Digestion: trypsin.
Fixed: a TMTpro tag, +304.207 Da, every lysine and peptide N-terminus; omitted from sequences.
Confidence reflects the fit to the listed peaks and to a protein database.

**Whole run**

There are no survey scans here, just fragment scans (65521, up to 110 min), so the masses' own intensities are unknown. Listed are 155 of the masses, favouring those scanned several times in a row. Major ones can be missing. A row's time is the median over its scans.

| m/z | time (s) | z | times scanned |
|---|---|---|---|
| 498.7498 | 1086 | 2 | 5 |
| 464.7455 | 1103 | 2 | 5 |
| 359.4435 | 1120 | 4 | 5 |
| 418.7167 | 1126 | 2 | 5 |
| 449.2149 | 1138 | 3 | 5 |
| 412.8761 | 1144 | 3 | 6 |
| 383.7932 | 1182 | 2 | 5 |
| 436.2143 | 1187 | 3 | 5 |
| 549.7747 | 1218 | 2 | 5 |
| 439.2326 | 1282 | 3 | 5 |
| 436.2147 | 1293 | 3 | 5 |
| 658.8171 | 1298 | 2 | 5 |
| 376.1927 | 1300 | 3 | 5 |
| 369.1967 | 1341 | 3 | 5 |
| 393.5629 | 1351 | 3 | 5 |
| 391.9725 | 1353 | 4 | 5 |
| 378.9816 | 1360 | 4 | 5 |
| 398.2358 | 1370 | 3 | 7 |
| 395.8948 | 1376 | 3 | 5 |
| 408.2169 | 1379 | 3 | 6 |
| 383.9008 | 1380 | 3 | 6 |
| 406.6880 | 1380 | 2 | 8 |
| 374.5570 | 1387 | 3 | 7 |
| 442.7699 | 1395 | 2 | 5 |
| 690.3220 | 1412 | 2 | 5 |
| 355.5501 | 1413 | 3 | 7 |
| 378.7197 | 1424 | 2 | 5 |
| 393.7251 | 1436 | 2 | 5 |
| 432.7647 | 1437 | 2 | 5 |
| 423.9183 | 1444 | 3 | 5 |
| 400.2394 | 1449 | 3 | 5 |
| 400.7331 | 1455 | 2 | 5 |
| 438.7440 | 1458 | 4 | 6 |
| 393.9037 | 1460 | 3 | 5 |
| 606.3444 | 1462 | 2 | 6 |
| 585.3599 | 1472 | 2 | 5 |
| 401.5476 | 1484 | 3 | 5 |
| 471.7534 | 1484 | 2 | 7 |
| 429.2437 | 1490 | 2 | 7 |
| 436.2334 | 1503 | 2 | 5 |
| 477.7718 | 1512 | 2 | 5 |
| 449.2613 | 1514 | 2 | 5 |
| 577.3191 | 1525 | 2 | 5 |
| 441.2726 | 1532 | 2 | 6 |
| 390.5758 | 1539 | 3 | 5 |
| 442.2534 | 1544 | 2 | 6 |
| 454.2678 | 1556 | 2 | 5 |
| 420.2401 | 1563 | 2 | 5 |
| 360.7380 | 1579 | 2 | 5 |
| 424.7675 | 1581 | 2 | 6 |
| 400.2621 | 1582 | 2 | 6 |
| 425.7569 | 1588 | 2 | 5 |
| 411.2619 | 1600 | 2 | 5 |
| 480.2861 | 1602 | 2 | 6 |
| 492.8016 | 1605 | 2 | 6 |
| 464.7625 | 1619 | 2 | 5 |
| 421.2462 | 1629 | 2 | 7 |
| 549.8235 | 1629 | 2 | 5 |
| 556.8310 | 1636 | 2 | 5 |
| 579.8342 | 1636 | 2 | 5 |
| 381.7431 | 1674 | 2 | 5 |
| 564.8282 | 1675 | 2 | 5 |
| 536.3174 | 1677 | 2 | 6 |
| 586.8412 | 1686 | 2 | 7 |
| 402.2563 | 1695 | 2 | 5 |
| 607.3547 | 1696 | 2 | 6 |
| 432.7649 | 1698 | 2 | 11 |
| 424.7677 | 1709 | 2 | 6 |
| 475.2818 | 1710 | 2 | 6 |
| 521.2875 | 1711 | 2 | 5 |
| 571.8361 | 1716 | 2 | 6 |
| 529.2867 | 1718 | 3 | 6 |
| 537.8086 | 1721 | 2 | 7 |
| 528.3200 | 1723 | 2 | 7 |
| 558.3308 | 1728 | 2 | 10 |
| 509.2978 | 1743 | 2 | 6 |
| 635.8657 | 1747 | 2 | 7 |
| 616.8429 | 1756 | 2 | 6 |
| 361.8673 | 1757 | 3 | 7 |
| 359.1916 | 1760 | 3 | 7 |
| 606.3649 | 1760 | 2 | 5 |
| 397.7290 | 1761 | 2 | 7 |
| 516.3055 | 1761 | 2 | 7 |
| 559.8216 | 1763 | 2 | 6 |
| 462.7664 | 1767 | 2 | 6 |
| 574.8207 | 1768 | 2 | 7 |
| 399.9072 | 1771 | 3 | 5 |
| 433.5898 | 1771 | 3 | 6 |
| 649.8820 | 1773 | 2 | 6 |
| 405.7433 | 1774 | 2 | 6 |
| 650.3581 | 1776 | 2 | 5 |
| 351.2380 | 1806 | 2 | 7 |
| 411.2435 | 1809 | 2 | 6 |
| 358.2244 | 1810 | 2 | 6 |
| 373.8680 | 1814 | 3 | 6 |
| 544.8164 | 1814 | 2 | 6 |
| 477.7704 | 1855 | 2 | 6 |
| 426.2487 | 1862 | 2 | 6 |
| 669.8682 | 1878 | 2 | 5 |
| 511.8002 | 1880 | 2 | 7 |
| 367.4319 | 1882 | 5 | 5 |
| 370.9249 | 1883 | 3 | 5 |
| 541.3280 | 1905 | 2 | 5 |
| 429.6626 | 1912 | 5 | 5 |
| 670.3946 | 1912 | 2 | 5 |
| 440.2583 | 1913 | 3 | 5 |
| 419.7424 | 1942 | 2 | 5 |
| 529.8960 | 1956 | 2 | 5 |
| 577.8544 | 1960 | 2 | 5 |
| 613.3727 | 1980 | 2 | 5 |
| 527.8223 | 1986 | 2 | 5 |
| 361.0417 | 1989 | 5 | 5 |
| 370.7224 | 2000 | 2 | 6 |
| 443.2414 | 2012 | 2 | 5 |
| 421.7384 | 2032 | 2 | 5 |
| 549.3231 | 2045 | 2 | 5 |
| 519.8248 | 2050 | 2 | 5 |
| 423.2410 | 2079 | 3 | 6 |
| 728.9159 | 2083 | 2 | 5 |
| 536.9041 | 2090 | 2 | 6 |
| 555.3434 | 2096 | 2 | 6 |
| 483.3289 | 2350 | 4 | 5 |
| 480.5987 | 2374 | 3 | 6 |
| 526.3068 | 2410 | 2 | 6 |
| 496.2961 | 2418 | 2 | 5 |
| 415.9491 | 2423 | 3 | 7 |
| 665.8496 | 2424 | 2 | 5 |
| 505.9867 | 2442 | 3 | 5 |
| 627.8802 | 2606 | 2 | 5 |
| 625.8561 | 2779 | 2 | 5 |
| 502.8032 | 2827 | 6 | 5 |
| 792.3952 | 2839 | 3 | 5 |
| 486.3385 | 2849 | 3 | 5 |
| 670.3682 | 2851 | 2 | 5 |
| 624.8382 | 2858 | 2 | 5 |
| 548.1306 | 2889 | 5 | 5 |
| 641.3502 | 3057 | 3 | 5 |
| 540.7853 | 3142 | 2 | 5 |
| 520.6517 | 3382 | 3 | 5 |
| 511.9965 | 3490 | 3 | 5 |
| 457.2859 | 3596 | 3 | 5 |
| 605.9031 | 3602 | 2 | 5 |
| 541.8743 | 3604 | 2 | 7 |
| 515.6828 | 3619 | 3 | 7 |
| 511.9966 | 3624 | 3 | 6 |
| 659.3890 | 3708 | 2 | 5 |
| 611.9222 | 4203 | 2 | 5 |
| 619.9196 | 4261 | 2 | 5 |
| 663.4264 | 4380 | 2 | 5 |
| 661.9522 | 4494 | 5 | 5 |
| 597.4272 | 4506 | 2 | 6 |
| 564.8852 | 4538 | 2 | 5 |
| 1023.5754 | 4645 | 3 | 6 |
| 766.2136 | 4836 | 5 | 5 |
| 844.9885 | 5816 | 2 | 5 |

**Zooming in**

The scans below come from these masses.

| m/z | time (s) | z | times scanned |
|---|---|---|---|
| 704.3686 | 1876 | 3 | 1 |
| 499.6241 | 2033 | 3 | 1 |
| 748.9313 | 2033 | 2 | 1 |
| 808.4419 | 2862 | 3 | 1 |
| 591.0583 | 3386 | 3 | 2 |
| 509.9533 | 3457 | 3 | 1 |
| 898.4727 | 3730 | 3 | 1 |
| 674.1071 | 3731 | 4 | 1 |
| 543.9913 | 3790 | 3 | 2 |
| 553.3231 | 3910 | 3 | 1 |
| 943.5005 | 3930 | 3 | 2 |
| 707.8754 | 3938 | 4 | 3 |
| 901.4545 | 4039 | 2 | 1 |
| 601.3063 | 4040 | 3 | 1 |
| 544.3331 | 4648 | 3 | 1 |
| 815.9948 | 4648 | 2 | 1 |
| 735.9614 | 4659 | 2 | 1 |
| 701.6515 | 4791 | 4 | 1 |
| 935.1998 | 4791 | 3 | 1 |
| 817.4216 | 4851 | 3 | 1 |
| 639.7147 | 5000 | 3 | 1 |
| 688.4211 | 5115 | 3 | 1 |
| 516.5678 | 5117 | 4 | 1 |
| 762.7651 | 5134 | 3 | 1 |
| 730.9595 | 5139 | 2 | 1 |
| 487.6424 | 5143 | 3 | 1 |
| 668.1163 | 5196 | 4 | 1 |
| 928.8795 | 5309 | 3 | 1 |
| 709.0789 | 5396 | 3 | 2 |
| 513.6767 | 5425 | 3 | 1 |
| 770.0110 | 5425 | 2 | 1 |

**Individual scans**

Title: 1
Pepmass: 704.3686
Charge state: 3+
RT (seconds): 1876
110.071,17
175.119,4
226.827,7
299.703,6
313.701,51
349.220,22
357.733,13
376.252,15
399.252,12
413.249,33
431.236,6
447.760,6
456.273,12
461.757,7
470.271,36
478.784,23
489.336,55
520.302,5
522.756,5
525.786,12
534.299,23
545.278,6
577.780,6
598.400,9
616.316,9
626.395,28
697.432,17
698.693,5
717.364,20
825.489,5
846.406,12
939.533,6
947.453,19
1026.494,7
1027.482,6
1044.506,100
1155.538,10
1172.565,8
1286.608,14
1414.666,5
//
Sequence: ALHAQNQPTETANAGQR
Match confidence: 99%
Ion assignments:
110.071  Imm-H
175.119  y1
313.701  b3^2
349.220  b4^2
376.252  b1
413.249  b5^2
431.236  y4
461.757  b6-NH3^2
470.271  b6^2
489.336  b2
522.756  y10^2
525.786  b7-NH3^2
534.299  b7^2
545.278  y5
577.780  y11-H2O^2
598.400  a3
616.316  y6
626.395  b3
697.432  b4
698.693  precursor-NH3^3
717.364  y7
825.489  b5
846.406  y8
939.533  b6
947.453  y9
1026.494  y10-H2O
1027.482  y10-NH3
1044.506  y10
1155.538  y11-NH3
1172.565  y11
1286.608  y12
1414.666  y13

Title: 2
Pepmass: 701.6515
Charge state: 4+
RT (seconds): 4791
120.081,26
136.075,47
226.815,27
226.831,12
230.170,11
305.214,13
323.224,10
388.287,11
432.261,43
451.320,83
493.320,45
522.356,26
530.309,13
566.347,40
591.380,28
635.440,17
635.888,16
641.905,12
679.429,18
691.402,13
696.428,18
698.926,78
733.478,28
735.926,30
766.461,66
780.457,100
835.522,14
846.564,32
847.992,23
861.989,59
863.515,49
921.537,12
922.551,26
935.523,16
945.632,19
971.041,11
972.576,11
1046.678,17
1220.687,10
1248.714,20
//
Sequence: FTKPVTGGYYFAPSLDK
Match confidence: 99%
Ion assignments:
120.081  Imm-F
136.075  Imm-Y
305.214  tag ion
432.261  y5^2
451.320  y1
493.320  b3^2
566.347  y2
591.380  b5^2
641.905  b6^2
679.429  y3
698.926  b8^2
766.461  y4
780.457  b9^2
861.989  b10^2
863.515  y5
935.523  b11^2
971.041  b12^2
Another precursor seems to contribute: ITTLLVTHSEALAK (3+), giving y2 522.356, y3 635.440, b4 733.478, y5 835.522, b5 846.564, y6 922.551, b6 945.632, b7 1046.678

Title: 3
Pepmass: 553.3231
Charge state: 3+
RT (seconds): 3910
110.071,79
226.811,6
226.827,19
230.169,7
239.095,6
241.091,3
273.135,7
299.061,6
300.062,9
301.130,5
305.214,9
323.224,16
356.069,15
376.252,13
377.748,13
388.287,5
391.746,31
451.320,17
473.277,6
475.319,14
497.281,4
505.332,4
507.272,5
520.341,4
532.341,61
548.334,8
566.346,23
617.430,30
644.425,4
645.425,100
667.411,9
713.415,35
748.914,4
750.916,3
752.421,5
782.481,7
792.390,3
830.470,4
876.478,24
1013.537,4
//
Sequence: AVGLHYFS(fo)K
Match confidence: 90%
Ion assignments:
110.071  Imm-H
273.135  int(HY-CO)
301.130  int(HY)
305.214  tag ion
376.252  b1
391.746  b5^2
451.320  y1
473.277  b6^2
475.319  b2
507.272  y5^2
532.341  b3
548.334  y2-H2O
566.346  y2
617.430  a4
645.425  b4
713.415  y3
782.481  b5
876.478  y4
1013.537  y5

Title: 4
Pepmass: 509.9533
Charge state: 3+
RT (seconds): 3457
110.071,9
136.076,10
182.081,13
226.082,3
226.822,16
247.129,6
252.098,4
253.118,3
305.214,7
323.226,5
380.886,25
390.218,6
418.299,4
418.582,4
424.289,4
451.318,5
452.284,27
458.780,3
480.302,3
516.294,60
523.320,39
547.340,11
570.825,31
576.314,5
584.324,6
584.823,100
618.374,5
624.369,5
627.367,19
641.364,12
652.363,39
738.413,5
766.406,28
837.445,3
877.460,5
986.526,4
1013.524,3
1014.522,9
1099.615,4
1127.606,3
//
Sequence: LEVNRDHLLD
Match confidence: 99%
Ion assignments:
110.071  Imm-H
247.129  y2
305.214  tag ion
418.299  b1
458.780  b5^2
516.294  b6^2
547.340  b2
576.314  b7-NH3^2
584.823  b7^2
641.364  b8^2

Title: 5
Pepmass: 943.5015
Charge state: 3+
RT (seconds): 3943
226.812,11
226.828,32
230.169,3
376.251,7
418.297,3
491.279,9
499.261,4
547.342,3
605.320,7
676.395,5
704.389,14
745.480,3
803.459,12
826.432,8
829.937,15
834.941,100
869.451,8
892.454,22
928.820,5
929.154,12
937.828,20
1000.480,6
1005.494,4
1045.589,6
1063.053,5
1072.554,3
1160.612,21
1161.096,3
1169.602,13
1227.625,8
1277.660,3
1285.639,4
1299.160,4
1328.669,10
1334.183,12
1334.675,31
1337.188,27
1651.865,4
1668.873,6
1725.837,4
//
Sequence: ADNVVLEN(deam)GGRLDVLTGHTATNTR
Match confidence: 90%
Ion assignments:
376.251  b1
491.279  b2
605.320  b3
676.395  a4
704.389  b4
803.459  b5
826.432  y16-NH3^2
829.937  b13^2
834.941  y16^2
892.454  y17^2
937.828  precursor-NH3^3
1045.589  b7
1063.053  y20^2
1160.612  b8
1161.096  b20-NH3^2
1285.639  y12
1668.873  y16

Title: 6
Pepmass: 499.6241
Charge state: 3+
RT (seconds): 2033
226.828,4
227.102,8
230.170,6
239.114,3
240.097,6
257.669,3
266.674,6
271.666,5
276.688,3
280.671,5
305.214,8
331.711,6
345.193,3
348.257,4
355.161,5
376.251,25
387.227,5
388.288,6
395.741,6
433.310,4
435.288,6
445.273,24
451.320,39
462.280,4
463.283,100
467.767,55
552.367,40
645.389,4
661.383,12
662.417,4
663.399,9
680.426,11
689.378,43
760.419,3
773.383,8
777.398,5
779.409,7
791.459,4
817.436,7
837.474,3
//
Sequence: ASPEQQTK
Match confidence: 99%
Ion assignments:
227.102  int(PE)
276.688  y2^2
305.214  tag ion
331.711  y3-H2O^2
348.257  a1
355.161  int(PEQ)
376.251  b1
395.741  y4-H2O^2
433.310  y1-H2O
435.288  a2
445.273  b2-H2O
451.320  y1
463.283  b2
552.367  y2
661.383  a4
662.417  y3-H2O
663.399  y3-NH3
680.426  y3
689.378  b4
791.459  y4-NH3
817.436  b5

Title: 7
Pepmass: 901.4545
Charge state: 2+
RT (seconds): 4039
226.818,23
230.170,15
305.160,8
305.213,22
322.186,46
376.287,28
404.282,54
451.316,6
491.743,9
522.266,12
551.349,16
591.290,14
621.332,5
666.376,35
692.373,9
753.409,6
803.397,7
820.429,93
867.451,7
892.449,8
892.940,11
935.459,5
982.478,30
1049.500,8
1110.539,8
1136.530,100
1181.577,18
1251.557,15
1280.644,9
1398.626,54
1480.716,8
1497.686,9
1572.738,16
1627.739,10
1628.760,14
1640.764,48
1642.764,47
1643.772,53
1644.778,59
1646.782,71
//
Sequence: VFDSNDQAVAEFR
Match confidence: 99%
Ion assignments:
305.160  y2-NH3
305.213  tag ion
322.186  y2
376.287  a1
404.282  b1
522.266  y4
551.349  b2
621.332  y5
666.376  b3
692.373  y6
753.409  b4
803.397  y7-NH3
820.429  y7
867.451  b5
892.449  precursor-H2O^2
892.940  precursor-NH3^2
935.459  y8
982.478  b6
1049.500  y9
1110.539  b7
1136.530  y10
1181.577  b8
1251.557  y11
1280.644  b9
1398.626  y12
1480.716  b11

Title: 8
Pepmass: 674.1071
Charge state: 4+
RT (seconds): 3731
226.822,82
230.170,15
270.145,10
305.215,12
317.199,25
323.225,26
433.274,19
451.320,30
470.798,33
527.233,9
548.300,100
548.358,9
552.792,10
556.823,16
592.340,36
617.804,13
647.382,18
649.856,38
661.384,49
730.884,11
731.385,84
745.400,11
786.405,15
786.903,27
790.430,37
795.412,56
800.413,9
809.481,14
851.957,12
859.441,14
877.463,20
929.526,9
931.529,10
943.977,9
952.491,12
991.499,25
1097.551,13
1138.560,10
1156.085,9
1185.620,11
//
Sequence: QDIESNLQYDAGDKGIYR
Match confidence: 99%
Ion assignments:
305.215  tag ion
433.274  b1
470.798  y5^2
548.300  b2
556.823  y7^2
592.340  y8^2
649.856  y9^2
661.384  b3
731.385  y10^2
786.405  y11-H2O^2
786.903  y11-NH3^2
790.430  b4
795.412  y11^2
851.957  y12^2
859.441  b5-H2O
877.463  b5
943.977  y14-NH3^2
952.491  y14^2
991.499  b6

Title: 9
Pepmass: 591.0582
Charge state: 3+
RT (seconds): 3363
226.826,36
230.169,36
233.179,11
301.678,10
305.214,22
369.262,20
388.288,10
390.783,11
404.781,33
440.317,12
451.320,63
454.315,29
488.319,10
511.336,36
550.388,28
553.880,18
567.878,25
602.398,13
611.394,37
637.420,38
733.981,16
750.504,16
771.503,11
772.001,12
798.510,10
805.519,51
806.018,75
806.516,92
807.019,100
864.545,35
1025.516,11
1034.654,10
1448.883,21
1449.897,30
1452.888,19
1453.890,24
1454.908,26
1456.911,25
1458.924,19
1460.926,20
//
Sequence: KAVNLSVK
Match confidence: 99%
Ion assignments:
305.214  tag ion
369.262  b1^2
404.781  b2^2
451.320  y1
454.315  b3^2
511.336  b4^2
550.388  y2
567.878  b5^2
611.394  b6^2
637.420  y3
750.504  y4
864.545  y5
1034.654  y7

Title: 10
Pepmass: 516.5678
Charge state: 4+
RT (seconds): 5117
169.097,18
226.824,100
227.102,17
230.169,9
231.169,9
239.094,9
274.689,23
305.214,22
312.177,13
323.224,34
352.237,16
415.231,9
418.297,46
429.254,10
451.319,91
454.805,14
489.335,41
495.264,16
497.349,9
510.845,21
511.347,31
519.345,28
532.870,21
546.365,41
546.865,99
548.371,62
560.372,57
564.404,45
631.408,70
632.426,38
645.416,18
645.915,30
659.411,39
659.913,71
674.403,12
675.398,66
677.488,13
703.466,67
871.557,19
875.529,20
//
Sequence: LAAAPFLGLTQQPK
Match confidence: 99%
Ion assignments:
274.689  y2^2
305.214  tag ion
415.231  int(PFLG)
418.297  b1
451.319  y1
489.335  b2
548.371  y2
560.372  b3
631.408  b4
875.529  b6
Another precursor seems to contribute: LTIAPALLK (3+), giving b2 519.345, y2 564.404, b3 632.426, y3 677.488, b4 703.466, b6 871.557

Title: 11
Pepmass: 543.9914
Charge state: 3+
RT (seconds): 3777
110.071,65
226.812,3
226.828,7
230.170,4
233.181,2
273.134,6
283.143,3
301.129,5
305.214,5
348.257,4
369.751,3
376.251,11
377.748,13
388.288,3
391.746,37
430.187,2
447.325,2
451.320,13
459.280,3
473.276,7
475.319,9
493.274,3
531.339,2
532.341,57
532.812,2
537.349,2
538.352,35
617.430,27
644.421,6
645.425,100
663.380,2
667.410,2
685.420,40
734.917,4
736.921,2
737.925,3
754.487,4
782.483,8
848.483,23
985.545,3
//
Relative to scan 3, the neutral mass is about 28.00 Da lighter. Shared peaks include that scan's b1, b2, b3, b4, b5, b5^2, b6^2 and y1. Moved by the same mass, divided by the ion's charge: that scan's y2 to 538.352, y3 to 685.420, y4 to 848.483, y5 to 985.545, y5^2 to 493.274.
Sequence: AVGLHYFSK
Match confidence: 99%
Ion assignments:
110.071  Imm-H
273.134  int(HY-CO)
301.129  int(HY)
305.214  tag ion
348.257  a1
376.251  b1
391.746  b5^2
447.325  a2
451.320  y1
473.276  b6^2
475.319  b2
493.274  y5^2
532.341  b3
538.352  y2
617.430  a4
645.425  b4
667.410  y3-H2O
685.420  y3
754.487  a5
782.483  b5
848.483  y4
985.545  y5

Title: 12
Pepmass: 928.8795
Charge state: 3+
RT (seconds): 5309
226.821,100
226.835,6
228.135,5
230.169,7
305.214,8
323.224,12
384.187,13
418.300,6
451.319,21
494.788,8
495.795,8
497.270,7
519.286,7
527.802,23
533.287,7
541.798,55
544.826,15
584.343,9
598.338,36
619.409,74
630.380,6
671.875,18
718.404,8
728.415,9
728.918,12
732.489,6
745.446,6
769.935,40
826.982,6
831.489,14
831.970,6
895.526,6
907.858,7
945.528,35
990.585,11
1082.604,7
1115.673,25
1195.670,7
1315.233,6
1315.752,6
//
Sequence: ENGILNHIFLTLPTGQIPAK
Match confidence: 99%
Ion assignments:
228.135  int(LN)
305.214  tag ion
384.187  int(PTGQ)
451.319  y1
497.270  int(PTGQI)
533.287  b7-NH3^2
541.798  b7^2
598.338  b8^2
619.409  y3
671.875  b9^2
718.404  b4
728.415  b10^2
728.918  b10^2 13C
732.489  y4
769.935  b11-H2O^2
831.489  b5
945.528  b6
1115.673  y8
1195.670  b8

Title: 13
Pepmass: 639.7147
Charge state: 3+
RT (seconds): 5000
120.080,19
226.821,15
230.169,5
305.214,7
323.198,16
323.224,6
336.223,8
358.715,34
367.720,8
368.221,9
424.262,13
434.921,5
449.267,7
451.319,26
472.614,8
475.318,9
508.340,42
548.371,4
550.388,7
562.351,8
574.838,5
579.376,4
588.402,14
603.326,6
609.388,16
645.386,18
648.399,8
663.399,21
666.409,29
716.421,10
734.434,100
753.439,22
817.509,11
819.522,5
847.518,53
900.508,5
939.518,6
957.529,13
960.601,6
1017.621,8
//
Sequence: GSLTAIIGFSGTGK
Match confidence: 99%
Ion assignments:
120.080  Imm-F
305.214  tag ion
368.221  y5-H2O^2
449.267  b2
451.319  y1
508.340  y2
562.351  b3
609.388  y3
645.386  b4-H2O
648.399  y4-H2O
663.399  b4
666.409  y4
716.421  b5-H2O
734.434  b5
753.439  y5
819.522  a6
847.518  b6
900.508  y6
939.518  y7-H2O
957.529  y7
960.601  b7
1017.621  b8

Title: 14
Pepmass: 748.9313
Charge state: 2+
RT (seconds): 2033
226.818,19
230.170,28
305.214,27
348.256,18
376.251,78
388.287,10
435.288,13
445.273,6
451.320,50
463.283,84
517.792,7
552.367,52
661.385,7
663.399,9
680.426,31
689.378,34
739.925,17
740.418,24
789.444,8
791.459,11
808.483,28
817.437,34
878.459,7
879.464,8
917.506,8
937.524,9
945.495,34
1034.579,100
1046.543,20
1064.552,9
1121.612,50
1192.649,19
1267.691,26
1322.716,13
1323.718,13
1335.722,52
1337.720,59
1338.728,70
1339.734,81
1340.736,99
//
The same neutral mass as scan 6, in a different charge state and at about the same time. The peaks in common include that scan's b1, b2, b4, b5, y1, y2 and y3.
Sequence: ASPEQQTK
Match confidence: 99%
Ion assignments:
305.214  tag ion
348.256  a1
376.251  b1
435.288  a2
445.273  b2-H2O
451.320  y1
463.283  b2
517.792  y6^2
552.367  y2
661.385  a4
663.399  y3-NH3
680.426  y3
689.378  b4
739.925  precursor-H2O^2
740.418  precursor-NH3^2
789.444  a5
791.459  y4-NH3
808.483  y4
817.437  b5
917.506  a6
937.524  y5
945.495  b6
1034.579  y6
1046.543  b7
1121.612  y7

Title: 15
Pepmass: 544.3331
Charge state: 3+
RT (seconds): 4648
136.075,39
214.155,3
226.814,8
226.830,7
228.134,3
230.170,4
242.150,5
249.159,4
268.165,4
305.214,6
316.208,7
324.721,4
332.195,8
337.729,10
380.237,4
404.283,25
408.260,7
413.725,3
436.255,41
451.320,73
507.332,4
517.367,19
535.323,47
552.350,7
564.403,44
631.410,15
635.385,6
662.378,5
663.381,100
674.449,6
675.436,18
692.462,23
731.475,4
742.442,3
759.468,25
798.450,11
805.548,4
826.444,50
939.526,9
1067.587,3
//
Sequence: MVQYLQIK
Match confidence: 99%
Ion assignments:
136.075  Imm-Y
214.155  int(LQ-CO)
228.134  int(VQ)
242.150  int(LQ)
305.214  tag ion
408.260  a1
436.255  b1
451.320  y1
507.332  a2
535.323  b2
564.403  y2
635.385  a3
663.381  b3
674.449  y3-H2O
675.436  y3-NH3
692.462  y3
798.450  a4
805.548  y4
826.444  b4
939.526  b5
1067.587  b6

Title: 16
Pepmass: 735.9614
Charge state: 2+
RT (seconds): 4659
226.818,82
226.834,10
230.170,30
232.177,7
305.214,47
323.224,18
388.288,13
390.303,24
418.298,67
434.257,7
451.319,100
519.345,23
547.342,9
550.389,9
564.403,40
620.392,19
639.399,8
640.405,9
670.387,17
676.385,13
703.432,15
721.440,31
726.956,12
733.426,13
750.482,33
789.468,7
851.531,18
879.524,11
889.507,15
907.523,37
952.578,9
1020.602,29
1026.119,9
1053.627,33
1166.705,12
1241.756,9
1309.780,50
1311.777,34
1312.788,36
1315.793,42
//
Sequence: LTTTWLK
Match confidence: 99%
Ion assignments:
305.214  tag ion
390.303  a1
418.298  b1
451.319  y1
519.345  b2
564.403  y2
620.392  b3
703.432  b4-H2O
721.440  b4
726.956  precursor-H2O^2
750.482  y3
851.531  y4
879.524  a5
889.507  b5-H2O
907.523  b5
952.578  y5
1020.602  b6
1053.627  y6

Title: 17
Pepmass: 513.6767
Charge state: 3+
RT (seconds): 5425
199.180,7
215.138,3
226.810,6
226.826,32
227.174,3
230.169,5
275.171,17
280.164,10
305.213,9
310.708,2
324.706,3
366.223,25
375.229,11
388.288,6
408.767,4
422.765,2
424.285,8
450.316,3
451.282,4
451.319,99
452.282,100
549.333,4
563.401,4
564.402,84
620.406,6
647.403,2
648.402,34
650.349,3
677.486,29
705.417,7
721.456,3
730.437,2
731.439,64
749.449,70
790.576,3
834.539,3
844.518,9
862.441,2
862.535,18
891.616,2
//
Sequence: FPVTILLK
Match confidence: 99%
Ion assignments:
199.180  int(IL-CO)
215.138  int(TI)
227.174  int(IL)
305.213  tag ion
424.285  a1
451.319  y1
452.282  b1
549.333  b2
564.402  y2
620.406  a3
648.402  b3
677.486  y3
721.456  a4
731.439  b4-H2O
749.449  b4
790.576  y4
834.539  a5
844.518  b5-H2O
862.535  b5
891.616  y5

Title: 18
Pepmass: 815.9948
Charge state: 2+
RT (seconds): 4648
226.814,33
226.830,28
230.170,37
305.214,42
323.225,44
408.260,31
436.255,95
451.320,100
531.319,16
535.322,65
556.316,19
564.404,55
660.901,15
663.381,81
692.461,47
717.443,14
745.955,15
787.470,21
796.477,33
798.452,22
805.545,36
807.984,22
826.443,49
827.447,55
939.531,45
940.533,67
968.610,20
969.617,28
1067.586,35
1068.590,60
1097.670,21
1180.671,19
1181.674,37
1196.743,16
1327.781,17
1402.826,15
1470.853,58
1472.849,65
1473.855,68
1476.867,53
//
Same neutral mass as scan 15, at another charge and at about the same time. The peaks in common include scan 15's b3, b4, b5, b6, y1, y2, y3 and y4.
Sequence: MVQYLQIK
Match confidence: 99%
Ion assignments:
305.214  tag ion
408.260  a1
436.255  b1
451.320  y1
535.322  b2
564.404  y2
663.381  b3
692.461  y3
798.452  a4
805.545  y4
826.443  b4
939.531  b5
968.610  y5
1067.586  b6
1180.671  b7

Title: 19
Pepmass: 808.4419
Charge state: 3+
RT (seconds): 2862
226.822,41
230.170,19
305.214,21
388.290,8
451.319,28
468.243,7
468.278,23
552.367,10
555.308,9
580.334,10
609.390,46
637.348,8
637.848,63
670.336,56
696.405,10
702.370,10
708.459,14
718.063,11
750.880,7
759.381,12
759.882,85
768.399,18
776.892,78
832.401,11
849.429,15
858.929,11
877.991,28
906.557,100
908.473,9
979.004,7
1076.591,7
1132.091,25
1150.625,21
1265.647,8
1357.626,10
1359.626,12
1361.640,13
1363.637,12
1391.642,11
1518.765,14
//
Sequence: YSN(deam)GKNEDPTVGTK
Match confidence: 75%
Other contenders: YSNGKN(deam)EDPTVGTK - 20%
The peaks do not settle the modification site.
Ion assignments (first sequence):
305.214  tag ion
451.319  y1
468.278  b1
552.367  y2
555.308  b2
580.334  b5^2
609.390  y3
637.348  b6^2
670.336  b3
708.459  y4
750.880  b8-NH3^2
759.381  b8^2
849.429  b10-H2O^2
906.557  y6
1150.625  y8

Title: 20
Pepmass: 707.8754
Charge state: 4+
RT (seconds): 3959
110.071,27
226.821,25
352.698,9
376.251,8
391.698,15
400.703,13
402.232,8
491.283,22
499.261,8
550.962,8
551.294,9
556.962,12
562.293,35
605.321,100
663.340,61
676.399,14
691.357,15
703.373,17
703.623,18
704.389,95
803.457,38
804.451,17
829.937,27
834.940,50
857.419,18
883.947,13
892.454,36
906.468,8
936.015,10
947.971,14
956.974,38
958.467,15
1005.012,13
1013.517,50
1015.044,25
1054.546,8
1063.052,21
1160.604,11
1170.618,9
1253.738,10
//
The same neutral mass as scan 5, at another charge and at about the same time. Shared peaks include that scan's b3, b4, b5, b8, b13^2, y16^2, y17^2 and y20^2.
Sequence: ADNVVLEN(deam)GGRLDVLTGHTATNTR
Match confidence: 99%
Ion assignments:
110.071  Imm-H
376.251  b1
391.698  y7-H2O^2
400.703  y7^2
556.962  y16^3
562.293  y5
605.321  b3
663.340  y6
691.357  y13-NH3^2
703.373  precursor-H2O^4
703.623  precursor-NH3^4
704.389  b4
803.457  b5
829.937  b13^2
834.940  y16^2
857.419  y8
883.947  y17-NH3^2
892.454  y17^2
936.015  b15^2
947.971  y18-H2O^2
956.974  y18^2
958.467  y9
1005.012  y19-NH3^2
1013.517  y19^2
1015.044  b17^2
1063.052  y20^2
1160.604  b8
1170.618  y11

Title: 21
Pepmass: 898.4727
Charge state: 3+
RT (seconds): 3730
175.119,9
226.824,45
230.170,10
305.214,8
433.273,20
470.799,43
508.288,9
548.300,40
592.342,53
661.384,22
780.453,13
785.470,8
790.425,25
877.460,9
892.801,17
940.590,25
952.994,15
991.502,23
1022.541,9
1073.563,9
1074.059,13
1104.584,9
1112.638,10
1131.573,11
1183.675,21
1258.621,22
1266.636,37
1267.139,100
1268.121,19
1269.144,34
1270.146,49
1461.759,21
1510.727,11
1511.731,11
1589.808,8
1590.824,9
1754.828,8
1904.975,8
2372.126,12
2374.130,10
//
The same neutral mass as scan 8, at another charge and at about the same time. Shared peaks include that scan's b1, b2, b3, b4, b5, b6, y5^2 and y8^2.
Sequence: QDIESNLQYDAGDKGIYR
Match confidence: 99%
Ion assignments:
175.119  y1
305.214  tag ion
433.273  b1
470.799  y5^2
508.288  y4
548.300  b2
592.342  y8^2
661.384  b3
790.425  b4
877.460  b5
892.801  precursor-NH3^3
940.590  y5
991.502  b6
1073.563  y16^2
1074.059  y16^2 13C
1104.584  b7
1112.638  y7
1183.675  y8
1461.759  y10
1510.727  b10
1511.731  b10 13C

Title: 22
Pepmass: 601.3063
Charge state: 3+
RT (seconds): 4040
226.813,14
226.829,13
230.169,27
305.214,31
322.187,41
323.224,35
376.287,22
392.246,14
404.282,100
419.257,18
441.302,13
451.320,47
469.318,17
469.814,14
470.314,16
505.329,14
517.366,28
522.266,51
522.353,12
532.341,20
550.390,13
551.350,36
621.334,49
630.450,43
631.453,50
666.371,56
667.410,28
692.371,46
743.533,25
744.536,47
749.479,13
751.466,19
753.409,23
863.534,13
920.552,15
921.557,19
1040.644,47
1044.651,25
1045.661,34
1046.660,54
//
The same neutral mass as scan 7, at another charge and at about the same time. The peaks in common include that scan's b1, b2, b3, b4, y2, y4, y5 and y6.
Sequence: VFDSNDQAVAEFR
Match confidence: 99%
Ion assignments:
305.214  tag ion
322.187  y2
376.287  a1
404.282  b1
522.266  y4
551.350  b2
621.334  y5
666.371  b3
692.371  y6
753.409  b4

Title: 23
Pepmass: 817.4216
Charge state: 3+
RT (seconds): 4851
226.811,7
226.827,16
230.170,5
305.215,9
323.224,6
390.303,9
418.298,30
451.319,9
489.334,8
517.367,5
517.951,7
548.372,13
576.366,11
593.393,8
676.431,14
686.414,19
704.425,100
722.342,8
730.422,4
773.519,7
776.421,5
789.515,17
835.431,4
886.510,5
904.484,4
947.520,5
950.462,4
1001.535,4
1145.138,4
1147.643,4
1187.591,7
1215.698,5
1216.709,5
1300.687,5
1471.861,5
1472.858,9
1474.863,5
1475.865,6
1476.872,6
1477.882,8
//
Sequence: MDNGLDTVIGEN(deam)GVLLSGGQR
Match confidence: 90%
Ion assignments:
305.215  tag ion
722.342  b4
730.422  y7
835.431  b5
886.510  y9
950.462  b6
1001.535  y10
1187.591  y12
1300.687  y13

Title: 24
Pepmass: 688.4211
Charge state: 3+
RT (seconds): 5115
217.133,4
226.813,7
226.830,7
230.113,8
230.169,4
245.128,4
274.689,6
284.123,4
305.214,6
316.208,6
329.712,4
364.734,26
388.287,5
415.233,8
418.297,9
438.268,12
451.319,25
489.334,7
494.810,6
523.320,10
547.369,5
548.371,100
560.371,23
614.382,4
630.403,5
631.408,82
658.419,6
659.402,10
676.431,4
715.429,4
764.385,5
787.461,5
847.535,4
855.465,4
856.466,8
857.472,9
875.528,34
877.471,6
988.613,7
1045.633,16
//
Same neutral mass as scan 10, at another charge and at about the same time. The peaks in common include scan 10's b1, b2, b3, b4, b6, y1, y2 and y2^2.
Sequence: LAAAPFLGLTQQPK
Match confidence: 99%
Ion assignments:
217.133  int(PF-CO)
230.113  int(TQ)
245.128  int(PF)
274.689  y2^2
305.214  tag ion
415.233  int(PFLG)
418.297  b1
451.319  y1
489.334  b2
548.371  y2
560.371  b3
631.408  b4
658.419  y3-H2O
659.402  y3-NH3
676.431  y3
787.461  y4-NH3
847.535  a6
875.528  b6
988.613  b7
1045.633  b8

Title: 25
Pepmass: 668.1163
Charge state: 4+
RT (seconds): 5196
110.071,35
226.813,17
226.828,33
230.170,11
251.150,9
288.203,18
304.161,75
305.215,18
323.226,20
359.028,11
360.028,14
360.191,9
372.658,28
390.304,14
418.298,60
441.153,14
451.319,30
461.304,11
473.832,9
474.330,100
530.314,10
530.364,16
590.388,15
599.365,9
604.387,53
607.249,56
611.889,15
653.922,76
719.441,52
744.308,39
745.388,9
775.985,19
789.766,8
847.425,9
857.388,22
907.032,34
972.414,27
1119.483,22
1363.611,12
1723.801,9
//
Sequence: LPKPYVMLFDLHGMDER
Match confidence: 99%
Ion assignments:
110.071  Imm-H
251.150  int(LH)
304.161  y2
305.215  tag ion
360.191  int(PYV)
372.658  y6^2
390.304  a1
418.298  b1
441.153  int(HGMD)
474.330  b3^2
530.364  int(PK)
604.387  b5^2
607.249  y5
653.922  b6^2
719.441  b7^2
744.308  y6
775.985  b8^2
857.388  y7
907.032  b10^2
972.414  y8
1119.483  y9
1363.611  y11

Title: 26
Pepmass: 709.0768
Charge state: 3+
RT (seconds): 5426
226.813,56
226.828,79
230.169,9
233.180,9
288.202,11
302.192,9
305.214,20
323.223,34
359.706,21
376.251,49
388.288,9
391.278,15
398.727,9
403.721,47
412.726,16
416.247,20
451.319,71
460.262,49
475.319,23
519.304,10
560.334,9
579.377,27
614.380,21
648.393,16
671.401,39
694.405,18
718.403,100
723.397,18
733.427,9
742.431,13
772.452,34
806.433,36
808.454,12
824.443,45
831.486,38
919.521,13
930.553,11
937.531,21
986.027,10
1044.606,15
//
Sequence: APSYTLVGLFTGYK
Match confidence: 99%
Ion assignments:
305.214  tag ion
376.251  b1
451.319  y1
460.262  y5^2
560.334  b3
614.380  y2
671.401  y3
723.397  b4
772.452  y4
806.433  b5-H2O
824.443  b5
919.521  y5
937.531  b6

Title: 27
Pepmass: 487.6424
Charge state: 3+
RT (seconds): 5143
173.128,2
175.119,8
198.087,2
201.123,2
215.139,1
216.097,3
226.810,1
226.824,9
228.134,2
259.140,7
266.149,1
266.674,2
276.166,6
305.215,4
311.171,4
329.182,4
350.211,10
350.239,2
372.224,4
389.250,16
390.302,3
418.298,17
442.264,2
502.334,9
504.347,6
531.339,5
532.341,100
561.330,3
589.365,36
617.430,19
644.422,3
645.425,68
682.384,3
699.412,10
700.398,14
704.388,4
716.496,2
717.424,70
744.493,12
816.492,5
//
Sequence: LNLVQSIITR
Match confidence: 99%
Ion assignments:
173.128  int(SI-CO)
175.119  y1
198.087  int(QS-H2O)
201.123  int(SI)
215.139  int(IT)
216.097  int(QS)
228.134  int(NL)
259.140  y2-NH3
276.166  y2
305.215  tag ion
311.171  int(QSI-H2O)
329.182  int(QSI)
350.211  y6-H2O^2
372.224  y3-NH3
389.250  y3
390.302  a1
418.298  b1
442.264  int(QSII)
502.334  y4
504.347  a2
532.341  b2
589.365  y5
617.430  a3
645.425  b3
699.412  y6-H2O
700.398  y6-NH3
716.496  a4
717.424  y6
744.493  b4
816.492  y7

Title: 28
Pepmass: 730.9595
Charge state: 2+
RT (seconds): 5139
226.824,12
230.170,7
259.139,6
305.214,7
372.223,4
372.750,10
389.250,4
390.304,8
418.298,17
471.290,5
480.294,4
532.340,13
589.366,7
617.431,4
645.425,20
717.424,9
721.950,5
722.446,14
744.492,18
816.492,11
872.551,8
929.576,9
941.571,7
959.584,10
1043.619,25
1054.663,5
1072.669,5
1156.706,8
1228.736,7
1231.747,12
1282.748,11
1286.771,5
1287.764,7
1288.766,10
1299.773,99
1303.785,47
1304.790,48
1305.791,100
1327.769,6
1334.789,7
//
The same neutral mass as scan 27, in a different charge state and at about the same time. The peaks in common include that scan's b1, b2, b3, b4, y3, y5, y6 and y7.
Sequence: LNLVQSIITR
Match confidence: 99%
Ion assignments:
259.139  y2-NH3
305.214  tag ion
372.223  y3-NH3
389.250  y3
390.304  a1
418.298  b1
532.340  b2
589.366  y5
617.431  a3
645.425  b3
717.424  y6
721.950  precursor-H2O^2
722.446  precursor-NH3^2
744.492  b4
816.492  y7
872.551  b5
929.576  y8
941.571  b6-H2O
959.584  b6
1043.619  y9
1054.663  b7-H2O
1072.669  b7

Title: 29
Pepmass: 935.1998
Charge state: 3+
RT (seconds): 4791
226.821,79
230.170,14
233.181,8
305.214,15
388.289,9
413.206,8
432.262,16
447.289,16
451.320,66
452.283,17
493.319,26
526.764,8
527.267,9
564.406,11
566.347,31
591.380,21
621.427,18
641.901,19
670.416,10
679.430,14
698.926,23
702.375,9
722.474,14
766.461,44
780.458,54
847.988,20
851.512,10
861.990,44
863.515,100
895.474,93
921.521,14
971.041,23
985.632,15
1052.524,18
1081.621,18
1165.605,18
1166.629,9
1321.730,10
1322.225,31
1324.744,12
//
Same neutral mass as scan 2, at another charge and at about the same time. The peaks in common include scan 2's b10^2, b12^2, y1, y2, y3, y4, y5 and y5^2.
Sequence: FTKPVTGGYYFAPSLDK
Match confidence: 99%
Ion assignments:
305.214  tag ion
413.206  int(PSLD)
432.262  y5^2
451.320  y1
452.283  b1
493.319  b3^2
566.347  y2
591.380  b5^2
641.901  b6^2
670.416  b7^2
679.430  y3
698.926  b8^2
766.461  y4
780.458  b9^2
861.990  b10^2
863.515  y5
971.041  b12^2
985.632  b3
1081.621  y7

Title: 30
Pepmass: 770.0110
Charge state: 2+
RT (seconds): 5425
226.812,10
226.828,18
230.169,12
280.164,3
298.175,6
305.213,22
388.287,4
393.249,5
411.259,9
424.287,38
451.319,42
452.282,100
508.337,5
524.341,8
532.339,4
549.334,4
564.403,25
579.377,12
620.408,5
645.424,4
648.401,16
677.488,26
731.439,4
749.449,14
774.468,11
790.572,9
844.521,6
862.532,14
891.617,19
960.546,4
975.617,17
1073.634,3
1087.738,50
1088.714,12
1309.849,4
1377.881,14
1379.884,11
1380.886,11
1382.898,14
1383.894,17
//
The same neutral mass as scan 17, in a different charge state and at about the same time. Recurring here: scan 17's b3, b4, b5, y1, y2, y3, y4 and y5.
Sequence: FPVTILLK
Match confidence: 99%
Ion assignments:
280.164  int(PVT-H2O)
298.175  int(PVT)
305.213  tag ion
411.259  int(PVTI)
424.287  a1
451.319  y1
452.282  b1
524.341  int(PVTIL)
549.334  b2
564.403  y2
620.408  a3
648.401  b3
677.488  y3
731.439  b4-H2O
749.449  b4
790.572  y4
844.521  b5-H2O
862.532  b5
891.617  y5
975.617  b6
1087.738  y7

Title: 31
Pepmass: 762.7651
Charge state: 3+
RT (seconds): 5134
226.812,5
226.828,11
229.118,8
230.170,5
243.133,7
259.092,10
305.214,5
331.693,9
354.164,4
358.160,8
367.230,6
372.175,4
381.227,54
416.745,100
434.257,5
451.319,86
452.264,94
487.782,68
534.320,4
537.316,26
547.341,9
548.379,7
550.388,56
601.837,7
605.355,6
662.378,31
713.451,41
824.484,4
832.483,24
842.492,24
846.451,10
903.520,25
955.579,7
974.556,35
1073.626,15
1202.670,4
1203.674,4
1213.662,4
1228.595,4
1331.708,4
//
Sequence: TQAGVAAAVEELEYVK
Match confidence: 99%
Ion assignments:
229.118  int(VE)
243.133  int(EL)
259.092  int(EE)
305.214  tag ion
354.164  int(EEL-H2O)
358.160  int(VEE)
372.175  int(EEL)
451.319  y1
534.320  b2
550.388  y2
605.355  b3
662.378  b4
713.451  y3
824.484  y4-H2O
832.483  b6
842.492  y4
903.520  b7
955.579  y5
974.556  b8
1073.626  b9
1202.670  b10
1203.674  b10 13C
1213.662  y7
1331.708  b11

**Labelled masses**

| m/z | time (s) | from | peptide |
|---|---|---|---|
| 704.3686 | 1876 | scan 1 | ALHAQNQPTETANAGQR |
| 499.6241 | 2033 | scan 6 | ASPEQQTK |
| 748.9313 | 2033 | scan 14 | ASPEQQTK |
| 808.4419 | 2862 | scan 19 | YSN(deam)GKNEDPTVGTK (site uncertain) |
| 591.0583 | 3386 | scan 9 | KAVNLSVK |
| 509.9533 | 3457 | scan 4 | LEVNRDHLLD |
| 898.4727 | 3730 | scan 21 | QDIESNLQYDAGDKGIYR |
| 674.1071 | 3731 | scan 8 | QDIESNLQYDAGDKGIYR |
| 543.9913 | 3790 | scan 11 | AVGLHYFSK |
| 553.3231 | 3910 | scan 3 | AVGLHYFS(fo)K |
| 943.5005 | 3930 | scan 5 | ADNVVLEN(deam)GGRLDVLTGHTATNTR |
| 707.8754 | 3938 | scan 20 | ADNVVLEN(deam)GGRLDVLTGHTATNTR |
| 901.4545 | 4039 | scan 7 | VFDSNDQAVAEFR |
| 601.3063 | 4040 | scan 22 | VFDSNDQAVAEFR |
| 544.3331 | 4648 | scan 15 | MVQYLQIK |
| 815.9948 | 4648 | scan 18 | MVQYLQIK |
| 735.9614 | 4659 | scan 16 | LTTTWLK |
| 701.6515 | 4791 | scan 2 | FTKPVTGGYYFAPSLDK |
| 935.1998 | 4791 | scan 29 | FTKPVTGGYYFAPSLDK |
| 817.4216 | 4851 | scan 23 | MDNGLDTVIGEN(deam)GVLLSGGQR |
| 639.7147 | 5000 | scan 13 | GSLTAIIGFSGTGK |
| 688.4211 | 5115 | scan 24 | LAAAPFLGLTQQPK |
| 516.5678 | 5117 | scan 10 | LAAAPFLGLTQQPK |
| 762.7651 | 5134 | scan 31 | TQAGVAAAVEELEYVK |
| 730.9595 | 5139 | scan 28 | LNLVQSIITR |
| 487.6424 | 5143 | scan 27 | LNLVQSIITR |
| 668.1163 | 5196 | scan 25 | LPKPYVMLFDLHGMDER |
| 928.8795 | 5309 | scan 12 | ENGILNHIFLTLPTGQIPAK |
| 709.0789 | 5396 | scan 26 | APSYTLVGLFTGYK |
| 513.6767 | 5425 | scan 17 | FPVTILLK |
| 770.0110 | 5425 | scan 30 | FPVTILLK |